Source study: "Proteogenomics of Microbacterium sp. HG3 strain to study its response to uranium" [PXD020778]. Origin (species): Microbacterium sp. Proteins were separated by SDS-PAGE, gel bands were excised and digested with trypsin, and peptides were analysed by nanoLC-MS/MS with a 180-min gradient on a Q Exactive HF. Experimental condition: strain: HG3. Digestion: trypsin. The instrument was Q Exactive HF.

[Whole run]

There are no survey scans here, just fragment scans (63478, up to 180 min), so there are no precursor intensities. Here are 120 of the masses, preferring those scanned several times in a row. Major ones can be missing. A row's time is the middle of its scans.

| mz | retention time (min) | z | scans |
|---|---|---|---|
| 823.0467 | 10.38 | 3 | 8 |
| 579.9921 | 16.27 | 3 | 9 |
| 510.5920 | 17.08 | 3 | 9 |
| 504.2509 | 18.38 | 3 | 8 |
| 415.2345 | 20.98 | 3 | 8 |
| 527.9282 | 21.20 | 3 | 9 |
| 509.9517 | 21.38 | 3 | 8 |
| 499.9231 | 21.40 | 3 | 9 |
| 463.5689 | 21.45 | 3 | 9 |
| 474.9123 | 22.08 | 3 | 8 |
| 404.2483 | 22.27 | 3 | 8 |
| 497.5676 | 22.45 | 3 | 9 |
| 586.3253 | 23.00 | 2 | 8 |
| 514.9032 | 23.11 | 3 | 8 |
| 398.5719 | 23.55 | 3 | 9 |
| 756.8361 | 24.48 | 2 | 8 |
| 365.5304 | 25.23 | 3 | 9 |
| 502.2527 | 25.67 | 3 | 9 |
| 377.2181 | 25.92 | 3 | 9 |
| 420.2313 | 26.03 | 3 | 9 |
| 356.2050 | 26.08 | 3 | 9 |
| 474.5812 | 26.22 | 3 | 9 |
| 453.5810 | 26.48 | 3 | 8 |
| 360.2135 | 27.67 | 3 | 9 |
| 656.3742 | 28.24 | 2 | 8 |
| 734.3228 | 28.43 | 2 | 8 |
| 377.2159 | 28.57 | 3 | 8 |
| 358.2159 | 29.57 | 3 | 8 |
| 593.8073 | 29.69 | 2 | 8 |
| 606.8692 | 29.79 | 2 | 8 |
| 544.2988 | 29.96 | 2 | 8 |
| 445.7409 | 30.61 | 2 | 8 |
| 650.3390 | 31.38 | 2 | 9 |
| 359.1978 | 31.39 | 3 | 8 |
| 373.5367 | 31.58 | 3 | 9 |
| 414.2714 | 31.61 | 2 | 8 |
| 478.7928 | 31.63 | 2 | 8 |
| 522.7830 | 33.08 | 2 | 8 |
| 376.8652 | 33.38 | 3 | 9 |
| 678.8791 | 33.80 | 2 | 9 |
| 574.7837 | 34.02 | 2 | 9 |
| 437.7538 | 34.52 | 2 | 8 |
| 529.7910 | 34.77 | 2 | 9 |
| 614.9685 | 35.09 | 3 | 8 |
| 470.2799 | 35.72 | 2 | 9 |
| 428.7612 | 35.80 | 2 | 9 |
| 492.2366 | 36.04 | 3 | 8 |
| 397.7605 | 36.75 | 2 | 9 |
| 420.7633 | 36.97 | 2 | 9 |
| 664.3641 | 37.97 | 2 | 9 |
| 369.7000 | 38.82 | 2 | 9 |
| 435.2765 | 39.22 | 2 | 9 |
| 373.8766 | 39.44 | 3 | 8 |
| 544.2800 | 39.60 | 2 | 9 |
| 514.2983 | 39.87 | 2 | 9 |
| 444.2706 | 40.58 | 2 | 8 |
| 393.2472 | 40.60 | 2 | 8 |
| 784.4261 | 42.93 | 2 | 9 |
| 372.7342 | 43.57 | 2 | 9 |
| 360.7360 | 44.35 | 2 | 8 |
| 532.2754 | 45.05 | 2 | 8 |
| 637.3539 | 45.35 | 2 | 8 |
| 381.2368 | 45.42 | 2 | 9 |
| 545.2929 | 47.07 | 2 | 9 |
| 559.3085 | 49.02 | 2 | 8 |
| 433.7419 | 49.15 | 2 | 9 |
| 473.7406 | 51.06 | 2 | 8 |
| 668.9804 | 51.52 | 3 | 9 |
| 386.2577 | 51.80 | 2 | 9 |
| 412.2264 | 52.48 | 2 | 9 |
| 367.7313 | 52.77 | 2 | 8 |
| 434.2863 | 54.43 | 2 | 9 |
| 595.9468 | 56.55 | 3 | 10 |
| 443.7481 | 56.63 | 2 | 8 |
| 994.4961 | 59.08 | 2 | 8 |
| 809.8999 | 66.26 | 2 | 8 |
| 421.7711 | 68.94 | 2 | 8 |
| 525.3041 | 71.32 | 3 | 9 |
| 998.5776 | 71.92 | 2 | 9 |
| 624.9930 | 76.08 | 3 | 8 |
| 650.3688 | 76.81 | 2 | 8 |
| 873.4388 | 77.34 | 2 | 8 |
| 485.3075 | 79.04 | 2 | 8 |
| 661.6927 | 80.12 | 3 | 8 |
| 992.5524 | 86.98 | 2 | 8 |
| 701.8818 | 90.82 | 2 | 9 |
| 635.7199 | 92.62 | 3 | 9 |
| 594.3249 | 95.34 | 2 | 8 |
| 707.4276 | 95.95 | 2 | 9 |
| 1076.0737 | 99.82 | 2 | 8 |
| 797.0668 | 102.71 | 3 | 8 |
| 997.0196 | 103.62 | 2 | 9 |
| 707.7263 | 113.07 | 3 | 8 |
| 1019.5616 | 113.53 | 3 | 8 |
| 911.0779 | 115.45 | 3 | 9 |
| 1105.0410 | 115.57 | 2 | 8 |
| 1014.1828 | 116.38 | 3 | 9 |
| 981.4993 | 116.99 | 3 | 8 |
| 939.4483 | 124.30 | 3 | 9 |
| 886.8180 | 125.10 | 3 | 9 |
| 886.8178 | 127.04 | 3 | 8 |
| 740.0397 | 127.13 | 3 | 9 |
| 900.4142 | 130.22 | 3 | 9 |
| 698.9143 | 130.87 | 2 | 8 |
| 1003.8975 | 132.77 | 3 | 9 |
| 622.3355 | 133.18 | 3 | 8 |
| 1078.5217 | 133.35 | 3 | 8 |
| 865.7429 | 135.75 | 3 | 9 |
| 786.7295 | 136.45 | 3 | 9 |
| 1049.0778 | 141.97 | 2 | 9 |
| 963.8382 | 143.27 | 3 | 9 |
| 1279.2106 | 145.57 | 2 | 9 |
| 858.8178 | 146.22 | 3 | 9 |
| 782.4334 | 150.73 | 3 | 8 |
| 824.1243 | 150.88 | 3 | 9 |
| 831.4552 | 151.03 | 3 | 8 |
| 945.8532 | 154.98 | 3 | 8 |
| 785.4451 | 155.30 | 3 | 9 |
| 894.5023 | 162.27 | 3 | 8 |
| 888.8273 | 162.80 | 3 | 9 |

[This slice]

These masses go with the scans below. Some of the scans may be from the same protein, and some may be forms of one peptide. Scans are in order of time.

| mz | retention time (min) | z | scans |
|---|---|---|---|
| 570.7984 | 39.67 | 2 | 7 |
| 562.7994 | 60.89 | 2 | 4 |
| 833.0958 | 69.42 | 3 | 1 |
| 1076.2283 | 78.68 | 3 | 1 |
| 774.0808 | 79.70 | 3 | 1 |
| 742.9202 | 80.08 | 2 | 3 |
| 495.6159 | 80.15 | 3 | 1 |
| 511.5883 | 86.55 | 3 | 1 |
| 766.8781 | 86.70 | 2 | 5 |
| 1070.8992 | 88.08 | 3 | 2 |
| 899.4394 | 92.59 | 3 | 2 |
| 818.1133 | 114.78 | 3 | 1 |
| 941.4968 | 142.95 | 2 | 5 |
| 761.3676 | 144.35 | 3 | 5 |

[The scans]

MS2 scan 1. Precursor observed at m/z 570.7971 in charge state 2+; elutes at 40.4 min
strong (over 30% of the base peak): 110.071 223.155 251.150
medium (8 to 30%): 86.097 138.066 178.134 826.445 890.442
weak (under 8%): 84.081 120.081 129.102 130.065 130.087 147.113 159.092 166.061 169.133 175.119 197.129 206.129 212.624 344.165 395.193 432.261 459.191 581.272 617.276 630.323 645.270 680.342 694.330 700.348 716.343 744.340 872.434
Ion assignments: 147.113 = y1 +K, 432.261 = y3 +WV, 694.330 = y5 +M(ox)D, 890.442 = y7 +PV, 251.150 = b2 +HI, 129.102 = y1-H2O, 130.087 = y1-NH3, 630.323 = y5-CH4SO, 826.445 = y7-CH4SO, 872.434 = y7-H2O, 223.155 = a2, 169.133 = internal PV-CO, 197.129 = internal PV, 344.165 = internal PVM(ox), 459.191 = internal PVM(ox)D, 645.270 = internal PVM(ox)DW, 744.340 = internal PVM(ox)DWV, 84.081 = immonium K-NH3, 86.097 = immonium L/I, 110.071 = immonium H, 159.092 = immonium W
Match: HIPVM(ox)DWVK 99%
Source protein: NADP-dependent isocitrate dehydrogenase (NMQ05_05555, A0ACD4B8W8, Microbacterium maritypicum)

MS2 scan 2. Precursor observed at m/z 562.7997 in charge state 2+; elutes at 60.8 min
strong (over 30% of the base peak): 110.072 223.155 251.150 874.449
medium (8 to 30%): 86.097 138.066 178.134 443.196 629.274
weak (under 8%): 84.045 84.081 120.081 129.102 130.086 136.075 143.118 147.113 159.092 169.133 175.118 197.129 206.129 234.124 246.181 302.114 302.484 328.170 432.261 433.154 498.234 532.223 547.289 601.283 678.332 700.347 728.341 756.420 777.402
Against scan 1, the neutral mass is about 15.99 Da lighter. The peaks in common include scan 1's b2, y1 and y3. Shifted by that mass: scan 1's y5 to 678.332, y7 to 874.449.
Ion assignments: 147.113 = y1 +K, 246.181 = y2 +V, 432.261 = y3 +W, 547.289 = y4 +D, 678.332 = y5 +M, 777.402 = y6 +V, 874.449 = y7 +P, 251.150 = b2 +HI, 129.102 = y1-H2O, 130.086 = y1-NH3, 223.155 = a2, 169.133 = internal PV-CO, 197.129 = internal PV, 302.114 = internal DW, 328.170 = internal PVM, 433.154 = internal MDW, 443.196 = internal PVMD, 532.223 = internal VMDW, 629.274 = internal PVMDW, 728.341 = internal PVMDWV, 84.081 = immonium K-NH3, 86.097 = immonium L/I, 110.072 = immonium H, 159.092 = immonium W
Match: HIPVMDWVK 99%
Source protein: NADP-dependent isocitrate dehydrogenase (NMQ05_05555, A0ACD4B8W8, Microbacterium maritypicum)

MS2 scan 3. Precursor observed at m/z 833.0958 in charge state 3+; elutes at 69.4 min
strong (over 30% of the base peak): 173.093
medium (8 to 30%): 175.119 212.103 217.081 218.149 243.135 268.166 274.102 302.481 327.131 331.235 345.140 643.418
Ion assignments: 218.149 = y2 +AK, 331.235 = y3 +I, 643.418 = y6 +AQI, 173.093 = b2 +AT, 345.140 = b4 +GD, 212.103 = b3-H2O, 327.131 = b4-H2O, 268.166 = internal PAV, 274.102 = internal TGD
Match: ATGDPAVFWLDANRSHDAQIIAK via the M+1 peak 60%
Source protein: NADP-dependent isocitrate dehydrogenase (NMQ05_05555, A0ACD4B8W8, Microbacterium maritypicum), if the peptide is right

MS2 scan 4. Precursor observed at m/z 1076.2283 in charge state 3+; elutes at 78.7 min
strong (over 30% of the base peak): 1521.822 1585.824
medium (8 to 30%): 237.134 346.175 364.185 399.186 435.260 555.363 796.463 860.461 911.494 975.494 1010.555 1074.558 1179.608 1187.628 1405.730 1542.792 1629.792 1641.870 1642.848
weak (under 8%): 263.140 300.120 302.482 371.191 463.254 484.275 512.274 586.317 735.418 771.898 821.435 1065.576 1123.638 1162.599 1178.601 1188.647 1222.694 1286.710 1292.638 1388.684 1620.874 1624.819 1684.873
Ion assignments: 555.363 = y5, 860.461 = y8 +ASM(ox), 975.494 = y9 +D, 1074.558 = y10 +V, 1187.628 = y11 +I, 1286.710 = y12 +V, 1585.824 = y15 +PSD, 1684.873 = y16 +V, 911.494 = y17(2+) +H, 364.185 = b3 +LSY, 463.254 = b4 +V, 1178.601 = b11, 1292.638 = b12 +N, 1405.730 = b13 +L, 1542.792 = b14 +H, 771.898 = b14(2+), 1641.870 = b15 +V, 821.435 = b15(2+), 796.463 = y8-CH4SO, 1010.555 = y10-CH4SO, 1123.638 = y11-CH4SO, 1521.822 = y15-CH4SO, 346.175 = b3-H2O, 1388.684 = b13-NH3, 1624.819 = b15-NH3, 435.260 = a4, 237.134 = internal HV, 263.140 = internal YV, 300.120 = internal PSD, 399.186 = internal VPSD, 512.274 = internal PSDVI
Match: LSYVNSDKGITNLHVPSDVIVDASM(ox)PALVR 90%
Source protein: a variant or close relative of NADP-dependent isocitrate dehydrogenase (NMQ05_05555, A0ACD4B8W8, Microbacterium maritypicum)

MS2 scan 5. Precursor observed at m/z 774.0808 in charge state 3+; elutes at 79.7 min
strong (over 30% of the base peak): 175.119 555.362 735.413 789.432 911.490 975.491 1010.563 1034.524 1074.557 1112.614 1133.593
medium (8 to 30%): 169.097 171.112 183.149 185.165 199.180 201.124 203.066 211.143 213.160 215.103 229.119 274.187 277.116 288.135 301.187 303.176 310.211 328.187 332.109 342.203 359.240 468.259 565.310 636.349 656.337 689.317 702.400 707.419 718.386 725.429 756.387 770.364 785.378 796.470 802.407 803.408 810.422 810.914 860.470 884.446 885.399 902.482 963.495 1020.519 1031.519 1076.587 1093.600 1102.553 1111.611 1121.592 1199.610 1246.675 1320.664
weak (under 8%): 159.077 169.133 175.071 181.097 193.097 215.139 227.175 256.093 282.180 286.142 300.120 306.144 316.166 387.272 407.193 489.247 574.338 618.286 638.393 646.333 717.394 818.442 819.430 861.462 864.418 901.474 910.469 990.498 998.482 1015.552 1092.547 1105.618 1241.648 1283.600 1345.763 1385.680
Relative to scan 4, this peptide measures about 906.44 Da lighter. The peaks in common include that scan's y5, y8, y9, y10 and y17(2+). Shifted by that mass: that scan's b14 to 636.349 (b6 here), b15 to 735.413 (b7 here).
Ion assignments: 175.119 = y1 +R, 274.187 = y2 +V, 387.272 = y3 +L, 555.362 = y5 +PA, 702.400 = y6 +M(ox), 789.432 = y7 +S, 860.470 = y8 +A, 975.491 = y9 +D, 1074.557 = y10 +V, 911.490 = y17(2+), 171.112 = b2 +GI, 636.349 = b6, 735.413 = b7 +V, 1034.524 = b10 +PSD, 1133.593 = b11 +V, 1246.675 = b12 +I, 1345.763 = b13 +V, 725.429 = y7-CH4SO, 796.470 = y8-CH4SO, 1010.563 = y10-CH4SO, 717.394 = b7-H2O, 718.386 = b7-NH3, 901.474 = b9-H2O, 902.482 = b9-NH3, 707.419 = a7, 159.077 = internal AS, 169.097 = internal PA, 175.071 = internal SD-CO, 185.165 = internal VI-CO, 203.066 = internal SD, 213.160 = internal VI, 215.103 = internal DV, 215.139 = internal IT, 282.180 = internal PAL, 286.142 = internal VDA, 300.120 = internal PSD, 328.187 = internal DVI
Match: GITNLHVPSDVIVDASM(ox)PALVR 99%
Source protein: a variant or close relative of NADP-dependent isocitrate dehydrogenase (NMQ05_05555, A0ACD4B8W8, Microbacterium maritypicum)

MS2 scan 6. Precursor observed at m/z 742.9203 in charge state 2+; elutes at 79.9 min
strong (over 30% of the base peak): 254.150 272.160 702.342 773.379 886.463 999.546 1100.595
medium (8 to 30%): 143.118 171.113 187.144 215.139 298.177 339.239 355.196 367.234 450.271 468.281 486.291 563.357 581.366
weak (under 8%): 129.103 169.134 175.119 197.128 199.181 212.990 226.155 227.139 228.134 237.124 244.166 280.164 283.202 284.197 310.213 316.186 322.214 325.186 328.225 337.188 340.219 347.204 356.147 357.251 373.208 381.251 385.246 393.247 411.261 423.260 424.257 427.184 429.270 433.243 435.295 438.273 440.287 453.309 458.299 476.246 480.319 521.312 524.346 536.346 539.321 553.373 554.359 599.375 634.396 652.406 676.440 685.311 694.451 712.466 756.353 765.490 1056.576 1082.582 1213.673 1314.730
Ion assignments: 175.119 = y1 +R, 347.204 = y3 +AT, 476.246 = y4 +E, 702.342 = y6 +PE, 773.379 = y7 +A, 886.463 = y8 +L, 999.546 = y9 +I, 1100.595 = y10 +T, 1213.673 = y11 +I, 1314.730 = y12 +T, 171.113 = b2 +GL, 272.160 = b3 +T, 385.246 = b4 +I, 486.291 = b5 +T, 599.375 = b6 +I, 712.466 = b7 +L, 685.311 = y6-NH3, 756.353 = y7-NH3, 1082.582 = y10-H2O, 254.150 = b3-H2O, 367.234 = b4-H2O, 468.281 = b5-H2O, 581.366 = b6-H2O, 694.451 = b7-H2O, 765.490 = b8-H2O, 143.118 = a2, 244.166 = a3, 357.251 = a4, 458.299 = a5, 187.144 = internal LT-CO, 197.128 = internal LT-H2O, 215.139 = internal LT, 298.177 = internal TIT-H2O, 310.213 = internal LTI-H2O, 316.186 = internal TIT, 328.225 = internal LTI, 356.147 = internal PEE, 427.184 = internal APEE, 429.270 = internal LTIT
Match: GLTITILAPEEATR 50%; GLTLTILAPEEATR 50%
The sequence fits with Ile and with Leu.
Source protein: NADP-dependent isocitrate dehydrogenase (NMQ05_05555, A0ACD4B8W8, Microbacterium maritypicum)

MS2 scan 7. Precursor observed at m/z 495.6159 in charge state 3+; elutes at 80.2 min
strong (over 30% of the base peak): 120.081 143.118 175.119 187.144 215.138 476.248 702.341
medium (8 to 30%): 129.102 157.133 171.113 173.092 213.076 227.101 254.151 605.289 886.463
Ion assignments: 175.119 = y1 +R, 476.248 = y4 +EAT, 605.289 = y5 +E, 702.341 = y6 +P, 886.463 = y8 +LA, 171.113 = b2 +GL, 254.151 = b3-H2O, 143.118 = a2, 173.092 = internal AT, 187.144 = internal LT-CO, 215.138 = internal LT, 227.101 = internal PE
Match: GLTITILAPEEATR 45%; GLTLTILAPEEATR 45%
The sequence fits with Ile and with Leu.
Source protein: NADP-dependent isocitrate dehydrogenase (NMQ05_05555, A0ACD4B8W8, Microbacterium maritypicum)

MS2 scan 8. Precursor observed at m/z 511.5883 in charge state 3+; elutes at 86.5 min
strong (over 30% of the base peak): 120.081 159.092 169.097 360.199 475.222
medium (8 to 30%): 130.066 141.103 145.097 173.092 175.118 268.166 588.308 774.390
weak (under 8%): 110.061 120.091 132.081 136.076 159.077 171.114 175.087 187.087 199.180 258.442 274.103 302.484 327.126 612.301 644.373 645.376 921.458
Ion assignments: 175.118 = y1 +R, 360.199 = y3 +AN, 475.222 = y4 +D, 588.308 = y5 +L, 774.390 = y6 +W, 921.458 = y7 +F, 173.092 = b2 +AT, 612.301 = b7, 327.126 = b4-H2O, 145.097 = a2, 141.103 = internal PA-CO, 159.077 = internal TG, 169.097 = internal PA, 171.114 = internal AV, 268.166 = internal PAV, 274.103 = internal TGD, 120.081 = immonium F, 159.092 = immonium W
Match: ATGDPAVFWLDANR 99%
Source protein: NADP-dependent isocitrate dehydrogenase (NMQ05_05555, A0ACD4B8W8, Microbacterium maritypicum)

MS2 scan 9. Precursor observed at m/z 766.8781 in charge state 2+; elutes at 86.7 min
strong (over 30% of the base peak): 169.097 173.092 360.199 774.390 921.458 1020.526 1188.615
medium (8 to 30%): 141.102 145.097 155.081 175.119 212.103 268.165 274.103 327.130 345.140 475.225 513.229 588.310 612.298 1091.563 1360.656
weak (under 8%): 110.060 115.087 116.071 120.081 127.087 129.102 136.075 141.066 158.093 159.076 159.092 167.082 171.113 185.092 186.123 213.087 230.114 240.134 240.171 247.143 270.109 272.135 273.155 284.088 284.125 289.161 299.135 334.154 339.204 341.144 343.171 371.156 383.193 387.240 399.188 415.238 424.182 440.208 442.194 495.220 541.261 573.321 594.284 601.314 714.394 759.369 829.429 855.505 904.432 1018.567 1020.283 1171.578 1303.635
The same neutral mass as scan 8, in a different charge state and at about the same time. Recurring here: that scan's b2, b7, y1, y3, y4, y5, y6 and y7.
Ion assignments: 175.119 = y1 +R, 289.161 = y2 +N, 360.199 = y3 +A, 475.225 = y4 +D, 588.310 = y5 +L, 774.390 = y6 +W, 921.458 = y7 +F, 1020.526 = y8 +V, 1091.563 = y9 +A, 1188.615 = y10 +P, 1303.635 = y11 +D, 1360.656 = y12 +G, 173.092 = b2 +AT, 230.114 = b3 +G, 345.140 = b4 +D, 442.194 = b5 +P, 513.229 = b6 +A, 612.298 = b7 +V, 759.369 = b8 +F, 158.093 = y1-NH3, 272.135 = y2-NH3, 343.171 = y3-NH3, 904.432 = y7-NH3, 1171.578 = y10-NH3, 155.081 = b2-H2O, 212.103 = b3-H2O, 327.130 = b4-H2O, 424.182 = b5-H2O, 495.220 = b6-H2O, 594.284 = b7-H2O, 145.097 = a2, 141.066 = internal TG-H2O, 141.102 = internal PA-CO, 159.076 = internal TG, 169.097 = internal PA, 171.113 = internal AV, 185.092 = internal DP-CO, 213.087 = internal DP, 247.143 = internal VF, 268.165 = internal PAV, 270.109 = internal GDP, 274.103 = internal TGD, 284.125 = internal DPA, 334.154 = internal FW, 341.144 = internal GDPA, 371.156 = internal TGDP, 383.193 = internal DPAV, 601.314 = internal PAVFW, 714.394 = internal PAVFWL, 120.081 = immonium F, 159.092 = immonium W
Match: ATGDPAVFWLDANR 99%
Source protein: NADP-dependent isocitrate dehydrogenase (NMQ05_05555, A0ACD4B8W8, Microbacterium maritypicum)

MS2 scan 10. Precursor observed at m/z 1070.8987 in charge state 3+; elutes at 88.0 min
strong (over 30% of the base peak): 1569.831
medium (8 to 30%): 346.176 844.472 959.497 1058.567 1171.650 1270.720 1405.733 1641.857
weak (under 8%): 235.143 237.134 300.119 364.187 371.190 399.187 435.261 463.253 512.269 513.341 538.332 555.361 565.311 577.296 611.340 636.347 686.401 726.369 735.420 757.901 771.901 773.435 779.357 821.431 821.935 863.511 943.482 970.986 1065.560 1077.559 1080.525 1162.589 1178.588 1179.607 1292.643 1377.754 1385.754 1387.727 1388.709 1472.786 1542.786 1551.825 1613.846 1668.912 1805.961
Compared with scan 4, the neutral mass is about 15.99 Da lighter. Recurring here: scan 4's b4, b12, b13, b14, b14(2+), b15, b15(2+) and y5. Shifted by that mass: scan 4's y8 to 844.472, y9 to 959.497, y10 to 1058.567, y11 to 1171.650, y12 to 1270.720.
Ion assignments: 555.361 = y5, 686.401 = y6 +M, 773.435 = y7 +S, 844.472 = y8 +A, 959.497 = y9 +D, 1058.567 = y10 +V, 1171.650 = y11 +I, 1270.720 = y12 +V, 1385.754 = y13 +D, 1472.786 = y14 +S, 1569.831 = y15 +P, 1668.912 = y16 +V, 1805.961 = y17 +H, 364.187 = b3 +LSY, 463.253 = b4 +V, 577.296 = b5 +N, 779.357 = b7 +SD, 1077.559 = b10 +KGI, 1292.643 = b12 +TN, 1405.733 = b13 +L, 1542.786 = b14 +H, 771.901 = b14(2+), 1641.857 = b15 +V, 821.431 = b15(2+), 970.986 = b18(2+) +PSD, 538.332 = y5-NH3, 1551.825 = y15-H2O, 346.176 = b3-H2O, 1387.727 = b13-H2O, 1388.709 = b13-NH3, 435.261 = a4, 237.134 = internal HV, 300.119 = internal PSD, 399.187 = internal VPSD, 512.269 = internal PSDVI, 611.340 = internal PSDVIV, 821.935 = b15(2+) iso1
Match: LSYVNSDKGITNLHVPSDVIVDASMPALVR 99%
Source protein: a variant or close relative of NADP-dependent isocitrate dehydrogenase (NMQ05_05555, A0ACD4B8W8, Microbacterium maritypicum)

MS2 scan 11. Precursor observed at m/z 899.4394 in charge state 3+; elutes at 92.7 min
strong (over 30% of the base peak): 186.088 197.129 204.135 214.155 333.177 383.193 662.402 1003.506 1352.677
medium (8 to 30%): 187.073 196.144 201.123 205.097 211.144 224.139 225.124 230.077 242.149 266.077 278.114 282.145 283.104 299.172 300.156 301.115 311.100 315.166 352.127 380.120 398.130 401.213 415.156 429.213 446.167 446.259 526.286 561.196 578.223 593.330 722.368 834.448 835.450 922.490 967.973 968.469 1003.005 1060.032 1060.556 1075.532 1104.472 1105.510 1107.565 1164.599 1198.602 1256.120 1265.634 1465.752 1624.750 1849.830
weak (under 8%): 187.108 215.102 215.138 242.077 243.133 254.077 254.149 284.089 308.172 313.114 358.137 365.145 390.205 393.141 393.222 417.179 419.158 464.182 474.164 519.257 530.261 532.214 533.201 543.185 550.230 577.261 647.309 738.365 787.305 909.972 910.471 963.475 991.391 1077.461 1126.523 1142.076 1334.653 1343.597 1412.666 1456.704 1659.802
Ion assignments: no assignments
Match: unknown
Some peaks fit a peptide that may have been co-isolated: QLGFSDDQFGHISTGGGASLEFLEGK, charge 3, m/z 899.77; its peaks: 204.135 = y2, 242.149 = b2, 299.172 = b3, 333.177 = y3, 446.259 = y4, 593.330 = y5, 722.368 = y6, 835.450 = y7, 922.490 = y8, 1107.565 = y11, 1265.634 = y13, 1352.677 = y14, 1465.752 = y15

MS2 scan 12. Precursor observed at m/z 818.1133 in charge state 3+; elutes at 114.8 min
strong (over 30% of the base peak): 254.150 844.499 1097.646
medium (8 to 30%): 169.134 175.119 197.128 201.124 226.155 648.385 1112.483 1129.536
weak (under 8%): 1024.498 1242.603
Ion assignments: 175.119 = y1 +R, 648.385 = y6, 844.499 = y8 +PV, 1097.646 = y11 +PGV, 1129.536 = b12, 1242.603 = b13 +L, 1112.483 = b12-NH3, 169.134 = internal VP-CO, 197.128 = internal VP, 254.150 = internal PGV
Match: FAPGNTAAQVDGLLPGVPVIGFVGR 90%

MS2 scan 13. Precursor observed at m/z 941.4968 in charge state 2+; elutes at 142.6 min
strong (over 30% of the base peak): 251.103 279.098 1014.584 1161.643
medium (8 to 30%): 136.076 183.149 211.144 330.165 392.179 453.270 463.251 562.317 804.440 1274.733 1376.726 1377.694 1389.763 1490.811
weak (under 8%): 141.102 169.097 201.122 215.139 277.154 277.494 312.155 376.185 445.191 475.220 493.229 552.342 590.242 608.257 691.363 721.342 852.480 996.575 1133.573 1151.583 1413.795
Ion assignments: 463.251 = y5, 562.317 = y6 +V, 691.363 = y7 +E, 804.440 = y8 +L, 1014.584 = y10 +PI, 1161.643 = y11 +F, 1274.733 = y12 +L, 1389.763 = y13 +D, 1490.811 = y14 +T, 279.098 = b2 +DY, 392.179 = b3 +L, 493.229 = b4 +T, 608.257 = b5 +D, 721.342 = b6 +L, 201.122 = y2-NH3, 996.575 = y10-H2O, 475.220 = b4-H2O, 590.242 = b5-H2O, 251.103 = a2, 183.149 = internal PI-CO, 211.144 = internal PI, 215.139 = internal LT, 277.154 = internal YL, 312.155 = internal LTD-H2O, 330.165 = internal LTD, 376.185 = internal DLF, 453.270 = internal PILE, 552.342 = internal PILEV, 136.076 = immonium Y
Match: DYLTDLFPILEVGTSAK 99%
Source protein: NADP-dependent isocitrate dehydrogenase (NMQ05_05555, A0ACD4B8W8, Microbacterium maritypicum)

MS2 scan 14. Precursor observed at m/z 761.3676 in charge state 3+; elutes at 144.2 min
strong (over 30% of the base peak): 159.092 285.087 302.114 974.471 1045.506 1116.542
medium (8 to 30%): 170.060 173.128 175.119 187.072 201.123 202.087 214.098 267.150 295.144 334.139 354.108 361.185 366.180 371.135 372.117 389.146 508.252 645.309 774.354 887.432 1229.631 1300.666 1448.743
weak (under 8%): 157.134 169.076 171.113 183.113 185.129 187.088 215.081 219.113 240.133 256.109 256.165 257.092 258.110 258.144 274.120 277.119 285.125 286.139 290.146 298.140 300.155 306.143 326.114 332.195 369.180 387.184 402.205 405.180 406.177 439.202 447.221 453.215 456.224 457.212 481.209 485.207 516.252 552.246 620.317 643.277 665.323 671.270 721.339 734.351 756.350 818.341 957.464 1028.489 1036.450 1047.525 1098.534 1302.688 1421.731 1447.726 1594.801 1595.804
Ion assignments: 175.119 = y1 +R, 290.146 = y2 +D, 361.185 = y3 +A, 508.252 = y4 +F, 645.309 = y5 +H, 774.354 = y6 +E, 887.432 = y7 +L, 974.471 = y8 +S, 1045.506 = y9 +A, 1116.542 = y10 +A, 1229.631 = y11 +L, 1300.666 = y12 +A, 1447.726 = y13 +F, 1594.801 = y14 +F, 302.114 = b2 +WD, 389.146 = b3 +S, 756.350 = y6-H2O, 1028.489 = y9-NH3, 1098.534 = y10-H2O, 371.135 = b3-H2O, 274.120 = a2, 157.134 = internal AL-CO, 171.113 = internal LG, 173.128 = internal SL-CO, 183.113 = internal SL-H2O, 185.129 = internal AL, 187.072 = internal GE, 201.123 = internal SL, 219.113 = internal FA, 240.133 = internal SLG-H2O, 256.165 = internal ALA, 258.144 = internal SLG, 267.150 = internal FF-CO, 277.119 = internal EF, 295.144 = internal FF, 300.155 = internal LGE, 332.195 = internal FAL, 334.139 = internal GEF, 366.180 = internal FFA, 447.221 = internal LGEF, 481.209 = internal GEFF, 159.092 = immonium W, 1595.804 = y14 iso1
Match: WDSLGEFFALAASLEHFADR 99%
Source protein: NADP-dependent isocitrate dehydrogenase (NMQ05_05555, A0ACD4B8W8, Microbacterium maritypicum)

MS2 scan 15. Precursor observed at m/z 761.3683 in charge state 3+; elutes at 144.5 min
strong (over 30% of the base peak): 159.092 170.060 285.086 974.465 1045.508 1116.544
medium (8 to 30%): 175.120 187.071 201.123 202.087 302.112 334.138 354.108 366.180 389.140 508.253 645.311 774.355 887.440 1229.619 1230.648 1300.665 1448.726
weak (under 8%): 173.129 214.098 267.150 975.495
The same precursor as scan 14 and at about the same time. Shared peaks include that scan's y5, y6, y7, y8, y9, y10, y11 and y12.
Ion assignments: 175.120 = y1 +R, 508.253 = y4 +FAD, 645.311 = y5 +H, 774.355 = y6 +E, 887.440 = y7 +L, 974.465 = y8 +S, 1045.508 = y9 +A, 1116.544 = y10 +A, 1229.619 = y11 +L, 1300.665 = y12 +A, 302.112 = b2 +WD, 389.140 = b3 +S, 173.129 = internal SL-CO, 187.071 = internal GE, 201.123 = internal SL, 334.138 = internal GEF, 366.180 = internal FFA, 159.092 = immonium W
Match: WDSLGEFFALAASLEHFADR 99%
Source protein: NADP-dependent isocitrate dehydrogenase (NMQ05_05555, A0ACD4B8W8, Microbacterium maritypicum)

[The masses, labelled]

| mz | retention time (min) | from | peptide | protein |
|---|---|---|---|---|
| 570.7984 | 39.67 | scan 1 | HIPVM(ox)DWVK | NADP-dependent isocitrate dehydrogenase (A0ACD4B8W8) |
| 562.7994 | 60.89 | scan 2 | HIPVMDWVK | NADP-dependent isocitrate dehydrogenase (A0ACD4B8W8) |
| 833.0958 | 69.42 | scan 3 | ATGDPAVFWLDANRSHDAQIIAK via the M+1 peak (uncertain) | NADP-dependent isocitrate dehydrogenase (A0ACD4B8W8), if the peptide is right |
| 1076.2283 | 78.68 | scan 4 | LSYVNSDKGITNLHVPSDVIVDASM(ox)PALVR | a variant or close relative of NADP-dependent isocitrate dehydrogenase (A0ACD4B8W8) |
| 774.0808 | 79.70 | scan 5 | GITNLHVPSDVIVDASM(ox)PALVR | a variant or close relative of NADP-dependent isocitrate dehydrogenase (A0ACD4B8W8) |
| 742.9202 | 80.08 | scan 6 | GLTITILAPEEATR (I or L uncertain) | NADP-dependent isocitrate dehydrogenase (A0ACD4B8W8) |
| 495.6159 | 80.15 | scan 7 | GLTITILAPEEATR (I or L uncertain) | NADP-dependent isocitrate dehydrogenase (A0ACD4B8W8) |
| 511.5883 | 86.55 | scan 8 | ATGDPAVFWLDANR | NADP-dependent isocitrate dehydrogenase (A0ACD4B8W8) |
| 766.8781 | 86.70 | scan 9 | ATGDPAVFWLDANR | NADP-dependent isocitrate dehydrogenase (A0ACD4B8W8) |
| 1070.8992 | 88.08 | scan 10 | LSYVNSDKGITNLHVPSDVIVDASMPALVR | a variant or close relative of NADP-dependent isocitrate dehydrogenase (A0ACD4B8W8) |
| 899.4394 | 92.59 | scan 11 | unlabelled | - |
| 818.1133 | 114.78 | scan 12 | FAPGNTAAQVDGLLPGVPVIGFVGR | - |
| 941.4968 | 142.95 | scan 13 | DYLTDLFPILEVGTSAK | NADP-dependent isocitrate dehydrogenase (A0ACD4B8W8) |
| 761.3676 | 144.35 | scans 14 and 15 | WDSLGEFFALAASLEHFADR | NADP-dependent isocitrate dehydrogenase (A0ACD4B8W8) |

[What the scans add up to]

- Scans 1, 2, 4, 5, 6, 7, 8, 9, 10, 13, 14 and 15: 7 peptides of NADP-dependent isocitrate dehydrogenase (NMQ05_05555, A0ACD4B8W8, Microbacterium maritypicum) or of its close relatives. Scan 3 may belong here too.